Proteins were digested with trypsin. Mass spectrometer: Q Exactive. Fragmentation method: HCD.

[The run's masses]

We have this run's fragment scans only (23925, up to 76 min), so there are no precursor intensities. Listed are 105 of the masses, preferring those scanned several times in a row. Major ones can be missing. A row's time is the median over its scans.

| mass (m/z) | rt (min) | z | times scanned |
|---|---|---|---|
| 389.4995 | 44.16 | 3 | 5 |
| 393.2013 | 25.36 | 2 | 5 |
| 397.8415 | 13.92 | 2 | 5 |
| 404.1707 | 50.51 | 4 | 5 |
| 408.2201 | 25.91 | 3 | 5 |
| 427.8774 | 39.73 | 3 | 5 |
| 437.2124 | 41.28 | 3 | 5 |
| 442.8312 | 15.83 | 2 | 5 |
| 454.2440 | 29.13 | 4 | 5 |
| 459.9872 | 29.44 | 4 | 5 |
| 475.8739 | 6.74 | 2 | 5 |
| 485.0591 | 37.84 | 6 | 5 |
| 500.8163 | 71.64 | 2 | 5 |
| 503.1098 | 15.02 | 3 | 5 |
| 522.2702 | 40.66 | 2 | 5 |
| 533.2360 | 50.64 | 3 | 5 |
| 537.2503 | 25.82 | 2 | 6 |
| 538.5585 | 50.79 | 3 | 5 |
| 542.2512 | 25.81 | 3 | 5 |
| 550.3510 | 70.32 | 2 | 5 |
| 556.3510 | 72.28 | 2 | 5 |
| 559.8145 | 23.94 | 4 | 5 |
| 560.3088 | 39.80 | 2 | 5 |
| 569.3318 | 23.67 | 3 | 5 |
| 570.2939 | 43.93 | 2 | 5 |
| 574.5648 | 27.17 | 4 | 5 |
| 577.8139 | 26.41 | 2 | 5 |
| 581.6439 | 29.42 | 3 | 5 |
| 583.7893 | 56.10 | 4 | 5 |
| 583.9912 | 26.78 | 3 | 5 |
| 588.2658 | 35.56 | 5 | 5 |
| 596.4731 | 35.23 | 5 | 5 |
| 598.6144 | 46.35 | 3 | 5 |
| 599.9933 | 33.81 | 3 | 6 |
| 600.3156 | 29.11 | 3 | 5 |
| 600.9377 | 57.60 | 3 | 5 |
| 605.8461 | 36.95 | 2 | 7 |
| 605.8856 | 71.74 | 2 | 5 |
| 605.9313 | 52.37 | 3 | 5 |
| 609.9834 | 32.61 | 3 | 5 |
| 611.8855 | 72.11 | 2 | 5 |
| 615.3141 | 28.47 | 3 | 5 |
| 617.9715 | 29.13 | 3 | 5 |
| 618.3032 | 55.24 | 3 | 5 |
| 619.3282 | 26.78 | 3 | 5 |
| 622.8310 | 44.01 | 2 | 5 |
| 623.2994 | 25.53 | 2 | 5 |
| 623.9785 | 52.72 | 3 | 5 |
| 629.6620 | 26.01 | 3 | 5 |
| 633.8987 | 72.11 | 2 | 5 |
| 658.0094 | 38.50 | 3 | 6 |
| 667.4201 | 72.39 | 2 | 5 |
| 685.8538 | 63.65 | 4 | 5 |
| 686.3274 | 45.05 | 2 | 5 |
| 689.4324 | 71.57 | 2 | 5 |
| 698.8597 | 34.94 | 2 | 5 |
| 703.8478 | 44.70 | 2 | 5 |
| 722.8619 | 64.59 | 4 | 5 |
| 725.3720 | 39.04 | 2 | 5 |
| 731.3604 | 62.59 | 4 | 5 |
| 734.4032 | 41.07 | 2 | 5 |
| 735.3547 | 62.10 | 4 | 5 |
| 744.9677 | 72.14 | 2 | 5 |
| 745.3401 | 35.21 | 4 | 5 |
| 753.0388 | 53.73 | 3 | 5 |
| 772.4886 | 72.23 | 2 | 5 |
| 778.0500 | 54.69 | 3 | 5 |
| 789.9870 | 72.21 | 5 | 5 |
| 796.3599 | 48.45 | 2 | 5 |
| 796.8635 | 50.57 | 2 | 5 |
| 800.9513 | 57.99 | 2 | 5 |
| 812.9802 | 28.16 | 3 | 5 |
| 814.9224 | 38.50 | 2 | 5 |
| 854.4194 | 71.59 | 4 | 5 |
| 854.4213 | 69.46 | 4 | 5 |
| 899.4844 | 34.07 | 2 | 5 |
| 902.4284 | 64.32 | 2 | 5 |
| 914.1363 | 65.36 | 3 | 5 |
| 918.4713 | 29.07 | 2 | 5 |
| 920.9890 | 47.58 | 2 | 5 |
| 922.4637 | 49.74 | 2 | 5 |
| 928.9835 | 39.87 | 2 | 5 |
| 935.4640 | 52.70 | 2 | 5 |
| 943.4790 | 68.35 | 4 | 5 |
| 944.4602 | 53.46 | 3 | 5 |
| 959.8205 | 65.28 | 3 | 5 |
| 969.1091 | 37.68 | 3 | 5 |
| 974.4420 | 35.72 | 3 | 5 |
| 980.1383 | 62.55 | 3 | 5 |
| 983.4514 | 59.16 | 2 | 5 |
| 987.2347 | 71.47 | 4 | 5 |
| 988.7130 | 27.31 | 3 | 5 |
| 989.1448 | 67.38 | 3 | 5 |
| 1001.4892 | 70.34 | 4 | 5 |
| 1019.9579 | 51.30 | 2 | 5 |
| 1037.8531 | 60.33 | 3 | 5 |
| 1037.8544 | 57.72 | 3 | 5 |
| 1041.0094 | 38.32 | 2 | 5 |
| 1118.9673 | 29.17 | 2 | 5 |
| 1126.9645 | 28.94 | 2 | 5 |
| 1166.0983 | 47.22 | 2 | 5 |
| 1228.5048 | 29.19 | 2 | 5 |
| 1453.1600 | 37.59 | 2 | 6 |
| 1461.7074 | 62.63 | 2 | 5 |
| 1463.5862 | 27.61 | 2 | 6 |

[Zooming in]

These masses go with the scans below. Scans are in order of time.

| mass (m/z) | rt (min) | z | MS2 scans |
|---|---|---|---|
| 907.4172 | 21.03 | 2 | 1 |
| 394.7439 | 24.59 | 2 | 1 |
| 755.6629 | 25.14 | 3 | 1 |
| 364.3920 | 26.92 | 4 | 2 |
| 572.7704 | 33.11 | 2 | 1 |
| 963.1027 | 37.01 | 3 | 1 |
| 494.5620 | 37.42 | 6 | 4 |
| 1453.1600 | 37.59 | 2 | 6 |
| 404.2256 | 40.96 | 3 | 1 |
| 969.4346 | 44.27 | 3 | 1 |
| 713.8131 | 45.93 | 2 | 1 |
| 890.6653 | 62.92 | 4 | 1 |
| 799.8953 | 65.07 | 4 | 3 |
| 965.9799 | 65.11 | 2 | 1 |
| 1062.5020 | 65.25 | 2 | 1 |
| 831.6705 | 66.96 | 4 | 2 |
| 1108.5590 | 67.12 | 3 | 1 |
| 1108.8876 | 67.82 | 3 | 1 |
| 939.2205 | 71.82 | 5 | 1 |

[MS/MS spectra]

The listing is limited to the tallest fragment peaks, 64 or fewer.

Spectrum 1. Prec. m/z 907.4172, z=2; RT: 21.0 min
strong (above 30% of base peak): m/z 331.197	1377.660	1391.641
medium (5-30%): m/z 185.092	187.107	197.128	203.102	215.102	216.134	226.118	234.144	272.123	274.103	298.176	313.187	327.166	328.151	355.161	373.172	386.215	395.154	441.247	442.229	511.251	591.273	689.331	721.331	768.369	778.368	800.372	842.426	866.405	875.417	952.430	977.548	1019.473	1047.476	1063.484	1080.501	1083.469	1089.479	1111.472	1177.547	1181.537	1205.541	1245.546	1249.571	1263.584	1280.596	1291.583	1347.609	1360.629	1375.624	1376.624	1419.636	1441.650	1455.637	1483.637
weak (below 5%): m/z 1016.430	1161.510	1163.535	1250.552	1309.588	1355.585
Ions assigned:
234.144  y(2)+
331.197  y(3)+
1016.430  y(9)+
1245.546  y(11)+
1441.650  y(13)+
721.331  y(13)++
800.372  y(15)++
215.102  b(2)+
272.123  b(3)+
373.172  b(4)+
1355.585  b(13)+
1483.637  b(14)+
216.134  y(2)-H2O+
313.187  y(3)-H2O+
441.247  y(4)-H2O+
442.229  y(4)-NH3+
952.430  y(9)-CH4SO+
1181.537  y(11)-CH4SO+
1377.660  y(13)-CH4SO+
689.331  y(13)-CH4SO++
768.369  y(15)-CH4SO++
355.161  b(4)-H2O+
1089.479  b(11)-CH4SO+
1291.583  b(13)-CH4SO+
1419.636  b(14)-CH4SO+
187.107  a(2)+
1455.637  a(14)+
875.417  parent-CH4SO++
274.103  internal DGT
298.176  internal TPV
327.166  internal TQP
Top hit: VDGTPVTQGM(+15.99)ETTQPSK and a sodium ion in place of a proton (+21.982 Da), position not fixed by the fragments
Confidence: 90%
Not ruled out: nothing close

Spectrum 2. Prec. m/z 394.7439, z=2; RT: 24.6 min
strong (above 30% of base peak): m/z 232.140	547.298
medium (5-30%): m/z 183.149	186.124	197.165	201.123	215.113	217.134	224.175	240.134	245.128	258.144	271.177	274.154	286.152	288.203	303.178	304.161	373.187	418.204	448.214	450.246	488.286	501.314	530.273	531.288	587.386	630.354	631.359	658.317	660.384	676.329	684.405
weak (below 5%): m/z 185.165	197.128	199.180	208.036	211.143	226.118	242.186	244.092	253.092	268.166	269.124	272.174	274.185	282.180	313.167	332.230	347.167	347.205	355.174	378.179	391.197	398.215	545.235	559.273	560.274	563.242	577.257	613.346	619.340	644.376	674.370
Ions assigned:
232.140  y(2)+
303.178  y(3)+
450.246  y(4)+
547.298  y(5)+
274.154  y(5)++
660.384  y(6)+
242.186  b(2)+
215.113  y(2)-NH3+
286.152  y(3)-NH3+
530.273  y(5)-NH3+
224.175  b(2)-H2O+
183.149  internal LP-CO
211.143  internal LP
217.134  internal PF-CO
245.128  internal PF
373.187  internal PFAG
Top hit: KLPFAGR
Confidence: 99%
Not ruled out: nothing close

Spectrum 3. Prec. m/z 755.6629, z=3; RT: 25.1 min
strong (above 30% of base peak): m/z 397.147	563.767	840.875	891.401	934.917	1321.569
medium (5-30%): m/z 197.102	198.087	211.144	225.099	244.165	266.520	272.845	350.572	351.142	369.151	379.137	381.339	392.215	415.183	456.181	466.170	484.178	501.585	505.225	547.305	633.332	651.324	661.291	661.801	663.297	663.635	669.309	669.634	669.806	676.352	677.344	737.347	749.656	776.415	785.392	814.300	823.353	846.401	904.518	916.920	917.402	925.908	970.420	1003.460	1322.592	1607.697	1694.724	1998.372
Ions assigned:
823.353  y(9)+
970.420  y(10)+
563.767  y(11)++
669.806  y(13)++
840.875  y(17)++
891.401  y(18)++
934.917  y(19)++
1003.460  y(20)++
397.147  b(4)+
484.178  b(5)+
379.137  b(8)++
814.300  b(9)+
661.291  y(7)-H2O+
1321.569  y(13)-NH3+
925.908  y(19)-H2O++
466.170  b(5)-H2O+
369.151  a(4)+
456.181  a(5)+
749.656  parent-H2O+++
197.102  internal SH-CO
211.144  internal IP
225.099  internal SH
Top hit: DGSHSTGDGIPDRFSGSSSGADR
Confidence: 90%
Not ruled out: nothing close

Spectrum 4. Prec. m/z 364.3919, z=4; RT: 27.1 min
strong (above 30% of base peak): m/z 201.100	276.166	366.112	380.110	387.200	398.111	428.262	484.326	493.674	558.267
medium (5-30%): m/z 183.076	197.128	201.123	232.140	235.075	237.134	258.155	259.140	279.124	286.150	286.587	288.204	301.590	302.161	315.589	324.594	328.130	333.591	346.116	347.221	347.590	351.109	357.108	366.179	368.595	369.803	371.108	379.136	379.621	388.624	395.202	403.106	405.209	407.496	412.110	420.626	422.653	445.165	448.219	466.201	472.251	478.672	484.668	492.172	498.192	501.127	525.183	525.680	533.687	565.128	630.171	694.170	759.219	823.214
Ions assigned:
276.166  y(2)+
405.209  y(3)+
235.075  b(2)+
565.128  b(4)+
694.170  b(5)+
823.214  b(6)+
258.155  y(2)-H2O+
259.140  y(2)-NH3+
387.200  y(3)-H2O+
501.127  b(4)-CH4SO+
630.171  b(5)-CH4SO+
759.219  b(6)-CH4SO+
Top hit: SM(+15.99)YEEEINETR + a calcium ion in place of two protons (+37.947 Da) (site open)
Confidence: 90%
Not ruled out: nothing close

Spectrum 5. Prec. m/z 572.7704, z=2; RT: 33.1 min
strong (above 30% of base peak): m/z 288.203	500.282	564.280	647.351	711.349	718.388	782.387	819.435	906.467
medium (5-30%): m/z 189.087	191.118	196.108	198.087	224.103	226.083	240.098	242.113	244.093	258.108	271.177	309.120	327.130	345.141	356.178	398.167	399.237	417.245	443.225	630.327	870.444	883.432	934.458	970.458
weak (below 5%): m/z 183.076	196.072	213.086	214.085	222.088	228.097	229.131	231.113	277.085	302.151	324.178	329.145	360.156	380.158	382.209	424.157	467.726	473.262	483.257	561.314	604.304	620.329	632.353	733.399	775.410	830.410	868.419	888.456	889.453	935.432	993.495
Ions assigned:
288.203  y(2)+
417.245  y(3)+
711.349  y(5)+
356.178  y(5)++
782.387  y(6)+
883.432  y(7)+
970.458  y(8)+
271.177  y(2)-NH3+
399.237  y(3)-H2O+
244.093  b(3)-H2O+
345.141  b(4)-H2O+
424.157  internal YME
Top hit: SSSTAYMELR
Confidence: 85%
Not ruled out: nothing close

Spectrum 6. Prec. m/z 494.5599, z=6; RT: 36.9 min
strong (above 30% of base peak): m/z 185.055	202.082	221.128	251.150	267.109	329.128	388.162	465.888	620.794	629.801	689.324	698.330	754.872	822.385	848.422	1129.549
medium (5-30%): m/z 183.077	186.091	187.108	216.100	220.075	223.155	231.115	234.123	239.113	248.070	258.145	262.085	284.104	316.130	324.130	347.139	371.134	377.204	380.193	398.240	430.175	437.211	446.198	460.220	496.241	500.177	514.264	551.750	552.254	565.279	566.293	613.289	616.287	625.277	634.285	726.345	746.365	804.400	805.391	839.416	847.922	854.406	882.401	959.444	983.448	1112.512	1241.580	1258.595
Ions assigned:
377.204  y(3)+
514.264  y(4)+
822.385  y(6)+
959.444  y(7)+
1129.549  y(9)+
565.279  y(9)++
1258.595  y(10)+
629.801  y(10)++
698.330  y(11)++
465.888  y(11)+++
754.872  y(12)++
804.400  y(13)++
847.922  y(14)++
202.082  b(2)+
388.162  b(3)+
258.145  y(2)-H2O+
620.794  y(10)-H2O++
689.324  y(11)-H2O++
746.365  y(12)-NH3++
839.416  y(14)-NH3++
185.055  b(2)-NH3+
371.134  b(3)-NH3+
500.177  b(4)-NH3+
187.108  internal SV
216.100  internal NT
220.075  internal C(+57.02)S-CO
223.155  internal LH-CO
239.113  internal HT
248.070  internal C(+57.02)S
251.150  internal LH
262.085  internal TC(+57.02)
267.109  internal HE
316.130  internal WE
324.130  internal HEG
329.128  internal C(+57.02)SV-H2O
347.139  internal C(+57.02)SV
380.193  internal LHE
430.175  internal NWE
460.220  internal C(+57.02)SVL
848.422  y(14)++ isotope
Top hit: SNWEAGNTFTC(+57.02)SVLHEGLHNH(+57.02)HTEK
Confidence: 65%
Not ruled out: SNWEAGNTFTC(+57.02)SVLHEGLHNHH(+57.02)TEK (5%)
Too few site-determining ions to place the modification firmly.

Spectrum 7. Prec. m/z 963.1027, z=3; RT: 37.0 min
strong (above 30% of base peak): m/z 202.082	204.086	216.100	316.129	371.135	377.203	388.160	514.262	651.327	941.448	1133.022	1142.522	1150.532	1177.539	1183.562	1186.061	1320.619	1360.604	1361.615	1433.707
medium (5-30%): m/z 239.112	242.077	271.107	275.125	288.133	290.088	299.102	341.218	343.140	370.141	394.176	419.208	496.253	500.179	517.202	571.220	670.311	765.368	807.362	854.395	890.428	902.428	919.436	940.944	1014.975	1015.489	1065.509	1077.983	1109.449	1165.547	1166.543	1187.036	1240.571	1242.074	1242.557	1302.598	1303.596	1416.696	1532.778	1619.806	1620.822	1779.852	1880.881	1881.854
Ions assigned:
377.203  y(3)+
514.262  y(4)+
651.327  y(5)+
765.368  y(6)+
902.428  y(7)+
1015.489  y(8)+
1183.562  y(10)+
1320.619  y(11)+
1433.707  y(12)+
1532.778  y(13)+
1619.806  y(14)+
1779.852  y(15)+
890.428  y(15)++
1880.881  y(16)+
940.944  y(16)++
1150.532  y(20)++
1186.061  y(21)++
202.082  b(2)+
388.160  b(3)+
517.202  b(4)+
496.253  y(4)-H2O+
1165.547  y(10)-H2O+
1166.543  y(10)-NH3+
1302.598  y(11)-H2O+
1303.596  y(11)-NH3+
1416.696  y(12)-NH3+
1177.539  y(21)-NH3++
1242.074  y(22)-NH3++
371.135  b(3)-NH3+
500.179  b(4)-NH3+
571.220  b(5)-NH3+
239.112  internal HT
275.125  internal HH
288.133  internal WE-CO
316.129  internal WE
419.208  internal LHE(-18.01)G
941.448  y(16)++ isotope
1620.822  y(14)+ isotope
Top hit: SNWEAGNTFTC(+57.02)SVLHE(-18.01)GLHNHHTEK
Confidence: 85%
Not ruled out: nothing close

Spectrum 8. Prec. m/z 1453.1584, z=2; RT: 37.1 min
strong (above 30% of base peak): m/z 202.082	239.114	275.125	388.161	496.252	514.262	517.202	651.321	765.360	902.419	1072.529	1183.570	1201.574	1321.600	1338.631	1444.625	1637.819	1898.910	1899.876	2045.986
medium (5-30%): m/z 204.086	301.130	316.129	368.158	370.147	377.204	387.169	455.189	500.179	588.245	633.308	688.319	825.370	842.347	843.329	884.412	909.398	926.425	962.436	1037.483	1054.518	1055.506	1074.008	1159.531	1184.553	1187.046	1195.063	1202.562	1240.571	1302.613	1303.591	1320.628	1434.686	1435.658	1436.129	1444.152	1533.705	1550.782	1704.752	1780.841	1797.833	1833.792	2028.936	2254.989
Against scan 7, the neutral mass is about 18.02 Da heavier. Recurring here: that scan's b(2)+, b(3)+, b(4)+, y(3)+, y(4)+, y(5)+, y(6)+ and y(7)+. Moved by the same mass: scan 7's y(10)+ to 1201.574, y(11)+ to 1338.631, y(13)+ to 1550.782, y(14)+ to 1637.819, y(15)+ to 1797.833.
Ions assigned:
377.204  y(3)+
514.262  y(4)+
651.321  y(5)+
765.360  y(6)+
902.419  y(7)+
1072.529  y(9)+
1201.574  y(10)+
1338.631  y(11)+
1550.782  y(13)+
1637.819  y(14)+
1797.833  y(15)+
1898.910  y(16)+
2045.986  y(17)+
1074.008  y(18)++
1159.531  y(20)++
1195.063  y(21)++
202.082  b(2)+
388.161  b(3)+
517.202  b(4)+
588.245  b(5)+
1704.752  b(15)+
1833.792  b(16)+
2254.989  b(20)+
496.252  y(4)-H2O+
633.308  y(5)-H2O+
884.412  y(7)-H2O+
1054.518  y(9)-H2O+
1055.506  y(9)-NH3+
1183.570  y(10)-H2O+
1184.553  y(10)-NH3+
1320.628  y(11)-H2O+
1321.600  y(11)-NH3+
1434.686  y(12)-NH3+
1780.841  y(15)-NH3+
2028.936  y(17)-NH3+
370.147  b(3)-H2O+
500.179  b(4)-NH3+
842.347  b(8)-H2O+
843.329  b(8)-NH3+
1444.152  parent-H2O++
1444.625  parent-NH3++
239.114  internal HT
275.125  internal HH
301.130  internal NW
316.129  internal WE
368.158  internal HTE
387.169  internal WEA
Top hit: SNWEAGNTFTC(+57.02)SVLHEGLHNHHTEK
Confidence: 99%
Not ruled out: nothing close

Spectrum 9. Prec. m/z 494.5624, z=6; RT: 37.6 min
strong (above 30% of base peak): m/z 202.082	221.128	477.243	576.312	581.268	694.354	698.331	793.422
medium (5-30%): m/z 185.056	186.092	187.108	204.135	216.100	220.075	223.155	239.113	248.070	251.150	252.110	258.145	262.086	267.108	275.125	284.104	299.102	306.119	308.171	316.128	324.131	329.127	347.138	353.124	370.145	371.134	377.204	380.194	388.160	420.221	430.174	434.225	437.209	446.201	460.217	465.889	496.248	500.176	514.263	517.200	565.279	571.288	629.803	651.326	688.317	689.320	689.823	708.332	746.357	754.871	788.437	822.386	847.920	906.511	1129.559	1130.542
Ions assigned: no ion series assigned
Top hit: no reliable match

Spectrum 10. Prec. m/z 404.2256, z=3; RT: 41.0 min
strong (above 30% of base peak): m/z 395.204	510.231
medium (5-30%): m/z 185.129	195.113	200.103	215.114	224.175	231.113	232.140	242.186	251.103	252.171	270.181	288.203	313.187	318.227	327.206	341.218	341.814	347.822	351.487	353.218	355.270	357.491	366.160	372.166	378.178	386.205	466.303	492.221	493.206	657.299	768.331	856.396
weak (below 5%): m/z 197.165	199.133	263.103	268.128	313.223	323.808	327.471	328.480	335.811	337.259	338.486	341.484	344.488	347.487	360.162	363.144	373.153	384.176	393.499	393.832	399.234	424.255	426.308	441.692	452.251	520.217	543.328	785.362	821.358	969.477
Ions assigned:
232.140  y(2)+
395.204  y(3)+
510.231  y(4)+
657.299  y(5)+
785.362  y(6)+
856.396  y(7)+
969.477  y(8)+
242.186  b(2)+
355.270  b(3)+
426.308  b(4)+
215.114  y(2)-NH3+
378.178  y(3)-NH3+
492.221  y(4)-H2O+
493.206  y(4)-NH3+
768.331  y(6)-NH3+
384.176  y(6)-H2O++
224.175  b(2)-H2O+
337.259  b(3)-H2O+
185.129  internal LA
200.103  internal AQ
263.103  internal FD
313.187  internal LAQ
313.223  internal KLA
Top hit: LKLAQFDYGR
Confidence: 99%
Not ruled out: nothing close

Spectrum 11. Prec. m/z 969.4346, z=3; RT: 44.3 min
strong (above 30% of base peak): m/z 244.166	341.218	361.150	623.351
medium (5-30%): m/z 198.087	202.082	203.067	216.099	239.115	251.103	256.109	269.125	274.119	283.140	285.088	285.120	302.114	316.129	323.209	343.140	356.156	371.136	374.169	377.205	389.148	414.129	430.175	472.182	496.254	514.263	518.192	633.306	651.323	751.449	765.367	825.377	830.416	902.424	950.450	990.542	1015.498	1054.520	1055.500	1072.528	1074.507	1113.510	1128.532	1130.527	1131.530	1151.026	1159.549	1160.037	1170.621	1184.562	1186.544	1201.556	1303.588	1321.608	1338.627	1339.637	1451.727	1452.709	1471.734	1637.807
Compared with scan 8, the neutral mass is about 0.98 Da heavier. Shared peaks include that scan's y(5)+, y(6)+, y(7)+, y(9)+, y(10)+, y(11)+, y(14)+ and y(20)++. Shifted by that mass: scan 8's b(2)+ to 203.067, b(3)+ to 389.148, b(4)+ to 518.192.
Ions assigned:
377.205  y(3)+
514.263  y(4)+
651.323  y(5)+
765.367  y(6)+
902.424  y(7)+
1015.498  y(8)+
1072.528  y(9)+
1201.556  y(10)+
1338.627  y(11)+
1451.727  y(12)+
1637.807  y(14)+
1159.549  y(20)++
203.067  b(2)+
389.148  b(3)+
518.192  b(4)+
496.254  y(4)-H2O+
633.306  y(5)-H2O+
1054.520  y(9)-H2O+
1055.500  y(9)-NH3+
1184.562  y(10)-NH3+
1321.608  y(11)-NH3+
1151.026  y(20)-NH3++
1186.544  y(21)-NH3++
371.136  b(3)-H2O+
361.150  a(3)+
1339.637  y(11)+ isotope
Top hit: SN(+0.98)WEAGNTFTC(+57.02)SVLHEGLHNHHTEK
Confidence: 95%
Not ruled out: nothing close

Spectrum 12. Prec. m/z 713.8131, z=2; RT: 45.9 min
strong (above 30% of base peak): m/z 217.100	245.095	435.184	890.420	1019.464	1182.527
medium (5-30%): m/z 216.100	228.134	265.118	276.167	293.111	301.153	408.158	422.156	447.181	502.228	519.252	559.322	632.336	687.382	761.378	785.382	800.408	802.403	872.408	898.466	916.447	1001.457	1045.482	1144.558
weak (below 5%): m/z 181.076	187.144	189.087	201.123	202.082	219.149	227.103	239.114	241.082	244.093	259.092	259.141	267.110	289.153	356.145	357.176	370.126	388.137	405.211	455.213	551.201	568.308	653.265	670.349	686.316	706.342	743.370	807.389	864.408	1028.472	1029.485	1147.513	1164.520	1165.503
Ions assigned:
276.167  y(2)+
405.211  y(3)+
519.252  y(4)+
632.336  y(5)+
761.378  y(6)+
890.420  y(7)+
1019.464  y(8)+
1182.527  y(9)+
245.095  b(2)+
408.158  b(3)+
259.141  y(2)-NH3+
502.228  y(4)-NH3+
743.370  y(6)-H2O+
872.408  y(7)-H2O+
1001.457  y(8)-H2O+
1164.520  y(9)-H2O+
1165.503  y(9)-NH3+
217.100  a(2)+
216.100  internal NE-CO
228.134  internal IN
241.082  internal EE-H2O
244.093  internal NE
259.092  internal EE
265.118  internal YE-CO
293.111  internal YE
357.176  internal EIN
370.126  internal EEE-H2O
388.137  internal EEE
422.156  internal YEE
551.201  internal YEEE
Top hit: (+26.02)-SMYEEEINETR
Confidence: 65%
Not ruled out: nothing close

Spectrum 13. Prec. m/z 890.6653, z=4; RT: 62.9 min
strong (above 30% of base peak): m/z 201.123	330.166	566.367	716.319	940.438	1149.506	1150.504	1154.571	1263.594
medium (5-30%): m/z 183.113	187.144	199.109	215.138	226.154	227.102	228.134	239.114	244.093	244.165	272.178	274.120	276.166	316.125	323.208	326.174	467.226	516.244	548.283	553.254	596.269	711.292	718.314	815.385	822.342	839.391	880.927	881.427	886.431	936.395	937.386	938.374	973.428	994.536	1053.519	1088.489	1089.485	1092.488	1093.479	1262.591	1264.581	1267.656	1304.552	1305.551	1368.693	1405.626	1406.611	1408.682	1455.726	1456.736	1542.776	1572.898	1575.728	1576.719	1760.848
Ions assigned:
553.254  y(4)+
716.319  y(5)+
815.385  y(6)+
886.431  y(7)+
1088.489  y(9)+
1304.552  y(11)+
1405.626  y(12)+
1149.506  y(20)++
1089.485  y(9)+ isotope
1305.551  y(11)+ isotope
Top hit: GKATLTAEKSSSTAYM(+15.99)Q(-17.03)LSSLTSEDSAVYFC(+57.02)AR
Confidence: 25%
Not ruled out: nothing close

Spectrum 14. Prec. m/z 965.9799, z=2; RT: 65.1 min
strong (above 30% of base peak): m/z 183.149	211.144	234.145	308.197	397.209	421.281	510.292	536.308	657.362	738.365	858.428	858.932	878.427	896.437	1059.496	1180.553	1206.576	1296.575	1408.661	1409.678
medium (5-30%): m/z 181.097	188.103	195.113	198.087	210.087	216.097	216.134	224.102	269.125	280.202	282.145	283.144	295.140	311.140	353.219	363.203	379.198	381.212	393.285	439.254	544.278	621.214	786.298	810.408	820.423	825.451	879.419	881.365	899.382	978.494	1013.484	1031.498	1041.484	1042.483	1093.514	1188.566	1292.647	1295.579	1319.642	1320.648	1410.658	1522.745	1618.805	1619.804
Ions assigned:
234.145  y(2)+
397.209  y(3)+
510.292  y(4)+
657.362  y(5)+
820.423  y(6)+
978.494  y(8)+
1093.514  y(9)+
1180.553  y(10)+
1295.579  y(11)+
1408.661  y(12)+
1618.805  y(14)+
858.428  y(15)++
216.097  b(2)+
216.134  y(2)-H2O+
379.198  y(3)-H2O+
198.087  b(2)-H2O+
295.140  b(3)-H2O+
188.103  a(2)+
308.197  internal PPI
421.281  internal PPIL
439.254  internal PILD
536.308  internal PPILD
858.932  y(15)++ isotope
1296.575  y(11)+ isotope
1619.804  y(14)+ isotope
Top hit: NTPPILDSDGTYFLYSK
Confidence: 99%
Not ruled out: nothing close

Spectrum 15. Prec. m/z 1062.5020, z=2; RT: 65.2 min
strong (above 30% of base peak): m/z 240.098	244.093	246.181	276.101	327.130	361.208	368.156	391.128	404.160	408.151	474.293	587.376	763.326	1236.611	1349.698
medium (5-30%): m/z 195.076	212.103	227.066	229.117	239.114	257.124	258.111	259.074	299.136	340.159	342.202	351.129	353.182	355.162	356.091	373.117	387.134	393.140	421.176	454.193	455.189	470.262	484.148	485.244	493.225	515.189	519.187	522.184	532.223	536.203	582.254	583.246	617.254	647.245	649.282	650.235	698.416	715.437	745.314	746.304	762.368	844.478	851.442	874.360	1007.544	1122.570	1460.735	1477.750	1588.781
Ions assigned:
246.181  y(2)+
361.208  y(3)+
474.293  y(4)+
587.376  y(5)+
715.437  y(6)+
844.478  y(7)+
1007.544  y(8)+
1122.570  y(9)+
1236.611  y(10)+
1349.698  y(11)+
1477.750  y(12)+
244.093  b(2)+
391.128  b(3)+
519.187  b(4)+
647.245  b(5)+
1460.735  y(12)-NH3+
1588.781  y(13)-NH3+
227.066  b(2)-NH3+
327.130  b(3)-CH4SO+
373.117  b(3)-H2O+
455.189  b(4)-CH4SO+
583.246  b(5)-CH4SO+
229.117  internal LD
257.124  internal QQ
276.101  internal QM(+15.99)
342.202  internal LLD
393.140  internal NDY
404.160  internal QM(+15.99)Q
470.262  internal QLLD
522.184  internal NDYE
532.223  internal QM(+15.99)QQ
Top hit: DQM(+15.99)QQQLNDYEQLLDVK
Confidence: 99%
Not ruled out: nothing close

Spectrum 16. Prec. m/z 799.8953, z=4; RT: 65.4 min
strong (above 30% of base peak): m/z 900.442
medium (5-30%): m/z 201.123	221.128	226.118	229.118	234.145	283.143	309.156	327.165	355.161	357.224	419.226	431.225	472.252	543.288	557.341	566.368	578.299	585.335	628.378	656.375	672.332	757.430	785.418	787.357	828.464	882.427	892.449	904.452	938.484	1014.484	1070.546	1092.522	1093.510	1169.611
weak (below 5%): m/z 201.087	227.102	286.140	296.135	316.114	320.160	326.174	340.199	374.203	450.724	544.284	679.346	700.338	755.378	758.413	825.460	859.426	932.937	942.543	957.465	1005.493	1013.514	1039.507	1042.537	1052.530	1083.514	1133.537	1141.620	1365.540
Ions assigned:
419.226  y(5)+
431.225  y(9)++
932.937  y(17)++
1092.522  y(20)++
201.123  b(2)+
357.224  b(3)+
585.335  b(5)+
656.375  b(6)+
785.418  b(7)+
900.442  b(8)+
450.724  b(8)++
1013.514  b(9)+
1070.546  b(10)+
1169.611  b(11)+
472.252  y(10)-NH3++
1083.514  y(20)-H2O++
340.199  b(3)-NH3+
882.427  b(8)-H2O+
1052.530  b(10)-H2O+
557.341  a(5)+
628.378  a(6)+
1141.620  a(11)+
201.087  internal EA
229.118  internal VE
286.140  internal DLG
296.135  internal TH(+57.02)
316.114  internal AED
320.160  internal GVY
Top hit: ISRVEAEDLGVYFC(+57.02)SQSTH(+57.02)VPPTFGGGTK
Confidence: 35%
Not ruled out: nothing close

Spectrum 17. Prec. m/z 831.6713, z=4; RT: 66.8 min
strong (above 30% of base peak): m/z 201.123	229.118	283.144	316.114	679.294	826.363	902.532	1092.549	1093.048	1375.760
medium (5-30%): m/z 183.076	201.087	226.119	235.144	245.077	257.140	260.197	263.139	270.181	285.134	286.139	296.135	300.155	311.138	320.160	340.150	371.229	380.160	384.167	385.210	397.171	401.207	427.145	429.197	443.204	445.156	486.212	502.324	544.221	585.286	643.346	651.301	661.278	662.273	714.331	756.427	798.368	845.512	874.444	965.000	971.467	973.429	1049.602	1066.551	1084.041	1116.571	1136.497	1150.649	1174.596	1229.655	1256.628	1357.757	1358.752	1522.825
Ions assigned: no ion series assigned
Top hit: not identified

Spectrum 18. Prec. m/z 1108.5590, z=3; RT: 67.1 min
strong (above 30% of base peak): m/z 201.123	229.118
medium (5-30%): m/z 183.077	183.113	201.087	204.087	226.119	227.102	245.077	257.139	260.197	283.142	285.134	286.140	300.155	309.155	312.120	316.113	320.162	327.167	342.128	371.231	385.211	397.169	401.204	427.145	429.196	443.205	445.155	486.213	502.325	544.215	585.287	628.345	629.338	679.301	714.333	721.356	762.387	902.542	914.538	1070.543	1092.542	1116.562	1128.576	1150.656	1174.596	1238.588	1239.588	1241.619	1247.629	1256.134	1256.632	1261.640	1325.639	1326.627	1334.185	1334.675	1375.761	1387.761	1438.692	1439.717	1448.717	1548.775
Ions assigned:
260.197  y(2)+
502.325  y(4)+
902.542  y(9)+
1150.656  y(11)+
1174.596  y(21)++
1256.134  y(22)++
1334.185  y(24)++
229.118  b(2)+
300.155  b(3)+
429.196  b(4)+
544.215  b(5)+
714.333  b(7)+
371.231  y(3)-H2O+
1092.542  y(20)-NH3++
1247.629  y(22)-NH3++
1325.639  y(24)-NH3++
1439.717  y(26)-NH3++
201.123  a(2)+
401.204  a(4)+
183.077  internal EA-H2O
201.087  internal EA
245.077  internal ED
286.140  internal DLG
316.113  internal AED
320.162  internal GVY
385.211  internal DLGV
445.155  internal EAED
1256.632  y(22)++ isotope
Top hit: VEAEDLGVYFC(+57.02)SQSTH(+57.02)VPPTFGGGTKLEIK
Confidence: 30%
Not ruled out: VEAEDLGVYFC(+57.02)SQSTHVPPTFGGGTK(+57.02)LEIK (5%)
Too few site-determining ions to place the modification firmly.

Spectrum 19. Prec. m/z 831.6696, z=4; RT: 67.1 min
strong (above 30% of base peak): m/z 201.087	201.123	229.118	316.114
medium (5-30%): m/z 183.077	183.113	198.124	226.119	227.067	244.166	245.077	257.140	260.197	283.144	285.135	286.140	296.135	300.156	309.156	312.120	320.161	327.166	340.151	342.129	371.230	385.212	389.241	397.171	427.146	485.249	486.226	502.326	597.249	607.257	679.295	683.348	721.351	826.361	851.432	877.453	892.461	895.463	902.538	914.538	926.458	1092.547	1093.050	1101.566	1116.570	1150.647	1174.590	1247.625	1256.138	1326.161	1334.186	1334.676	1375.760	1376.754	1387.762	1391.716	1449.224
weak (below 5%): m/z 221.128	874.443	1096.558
Ions assigned:
260.197  y(2)+
389.241  y(3)+
502.326  y(4)+
902.538  y(9)+
1150.647  y(11)+
1174.590  y(21)++
1256.138  y(22)++
1334.186  y(24)++
229.118  b(2)+
300.156  b(3)+
371.230  y(3)-H2O+
1092.547  y(20)-NH3++
1247.625  y(22)-NH3++
201.123  a(2)+
286.140  internal DLG
316.114  internal AED
320.161  internal GVY
385.212  internal DLGV
1093.050  y(20)-NH3++ isotope
1334.676  y(24)++ isotope
Top hit: VEAEDLGVYFC(+57.02)SQSTH(+57.02)VPPTFGGGTKLEIK
Confidence: 25%
Not ruled out: VEAEDLGVYFC(+57.02)SQSTHVPPTFGGGTK(+57.02)LEIK (5%)
Too few site-determining ions to place the modification firmly.

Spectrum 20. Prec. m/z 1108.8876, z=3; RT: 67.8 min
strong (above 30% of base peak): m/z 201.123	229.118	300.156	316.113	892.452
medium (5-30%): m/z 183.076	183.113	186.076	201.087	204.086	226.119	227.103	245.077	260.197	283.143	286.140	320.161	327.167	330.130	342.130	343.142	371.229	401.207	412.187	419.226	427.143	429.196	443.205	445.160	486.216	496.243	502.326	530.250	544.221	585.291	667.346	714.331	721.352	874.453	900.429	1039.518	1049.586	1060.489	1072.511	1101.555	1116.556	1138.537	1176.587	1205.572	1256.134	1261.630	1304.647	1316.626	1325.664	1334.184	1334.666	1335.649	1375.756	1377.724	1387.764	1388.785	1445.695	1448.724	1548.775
Ions assigned: no ion series assigned
Top hit: no peptide assigned

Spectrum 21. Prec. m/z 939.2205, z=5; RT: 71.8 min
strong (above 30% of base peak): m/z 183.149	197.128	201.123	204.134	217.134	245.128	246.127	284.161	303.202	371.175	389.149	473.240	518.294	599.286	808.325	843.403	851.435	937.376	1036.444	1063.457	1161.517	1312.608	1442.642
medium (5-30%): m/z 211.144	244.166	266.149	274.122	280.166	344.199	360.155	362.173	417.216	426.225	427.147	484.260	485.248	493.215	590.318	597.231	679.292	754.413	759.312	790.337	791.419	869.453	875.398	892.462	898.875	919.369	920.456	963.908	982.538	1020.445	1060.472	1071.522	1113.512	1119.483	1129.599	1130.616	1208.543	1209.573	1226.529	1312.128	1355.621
Ions assigned:
204.134  y(2)+
303.202  y(3)+
518.294  y(5)+
791.419  y(7)+
920.456  y(8)+
1208.543  y(10)+
1355.621  y(11)+
1442.642  y(12)+
898.875  y(15)++
1063.457  y(18)++
1161.517  y(20)++
362.173  b(3)+
493.215  b(4)+
679.292  b(5)+
808.325  b(6)+
937.376  b(7)+
1036.444  b(8)+
197.128  b(2)-H2O+
919.369  b(7)-H2O+
1119.483  b(9)-H2O+
266.149  internal PVS-H2O
284.161  internal PVS
344.199  internal PFV
360.155  internal DPF
371.175  internal C(+57.02)PI
389.149  internal C(+57.02)LD
473.240  internal LDPF
484.260  internal PIC(+57.02)L
599.286  internal PIC(+57.02)LD
Top hit: LTM(+15.99)MWEEVTC(+57.02)PIC(+57.02)LDPFVEPVSIEC(+57.02)GHSFC(+57.02)QEC(+57.02)ISQVGK via the M+3 peak
Confidence: 70%
Not ruled out: LTMM(+15.99)WEEVTC(+57.02)PIC(+57.02)LDPFVEPVSIEC(+57.02)GHSFC(+57.02)QEC(+57.02)ISQVGK via the M+3 peak (20%)
Too few site-determining ions to place the modification firmly.

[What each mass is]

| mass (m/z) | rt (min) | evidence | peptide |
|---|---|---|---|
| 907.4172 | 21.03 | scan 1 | VDGTPVTQGM(+15.99)ETTQPSK and a sodium ion in place of a proton (+21.982 Da), position not fixed by the fragments |
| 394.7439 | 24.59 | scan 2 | KLPFAGR |
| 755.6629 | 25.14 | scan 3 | DGSHSTGDGIPDRFSGSSSGADR |
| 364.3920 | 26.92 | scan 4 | SM(+15.99)YEEEINETR, carrying a calcium ion in place of two protons (+37.947 Da) at an undetermined site |
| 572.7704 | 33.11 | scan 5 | SSSTAYMELR |
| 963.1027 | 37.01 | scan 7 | SNWEAGNTFTC(+57.02)SVLHE(-18.01)GLHNHHTEK |
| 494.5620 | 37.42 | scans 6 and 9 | SNWEAGNTFTC(+57.02)SVLHEGLHNH(+57.02)HTEK (uncertain) |
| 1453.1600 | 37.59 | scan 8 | SNWEAGNTFTC(+57.02)SVLHEGLHNHHTEK |
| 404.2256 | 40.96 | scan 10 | LKLAQFDYGR |
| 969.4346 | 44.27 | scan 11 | SN(+0.98)WEAGNTFTC(+57.02)SVLHEGLHNHHTEK |
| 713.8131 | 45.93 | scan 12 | (+26.02)-SMYEEEINETR (uncertain) |
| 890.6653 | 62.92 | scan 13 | GKATLTAEKSSSTAYM(+15.99)Q(-17.03)LSSLTSEDSAVYFC(+57.02)AR (only a guess) |
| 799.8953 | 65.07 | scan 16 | ISRVEAEDLGVYFC(+57.02)SQSTH(+57.02)VPPTFGGGTK (only a guess) |
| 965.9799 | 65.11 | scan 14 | NTPPILDSDGTYFLYSK |
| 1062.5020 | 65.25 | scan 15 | DQM(+15.99)QQQLNDYEQLLDVK |
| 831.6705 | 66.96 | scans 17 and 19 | VEAEDLGVYFC(+57.02)SQSTH(+57.02)VPPTFGGGTKLEIK (only a guess) |
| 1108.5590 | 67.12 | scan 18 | VEAEDLGVYFC(+57.02)SQSTH(+57.02)VPPTFGGGTKLEIK (only a guess) |
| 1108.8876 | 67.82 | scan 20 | unknown |
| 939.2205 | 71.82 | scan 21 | LTM(+15.99)MWEEVTC(+57.02)PIC(+57.02)LDPFVEPVSIEC(+57.02)GHSFC(+57.02)QEC(+57.02)ISQVGK via the M+3 peak (site uncertain) |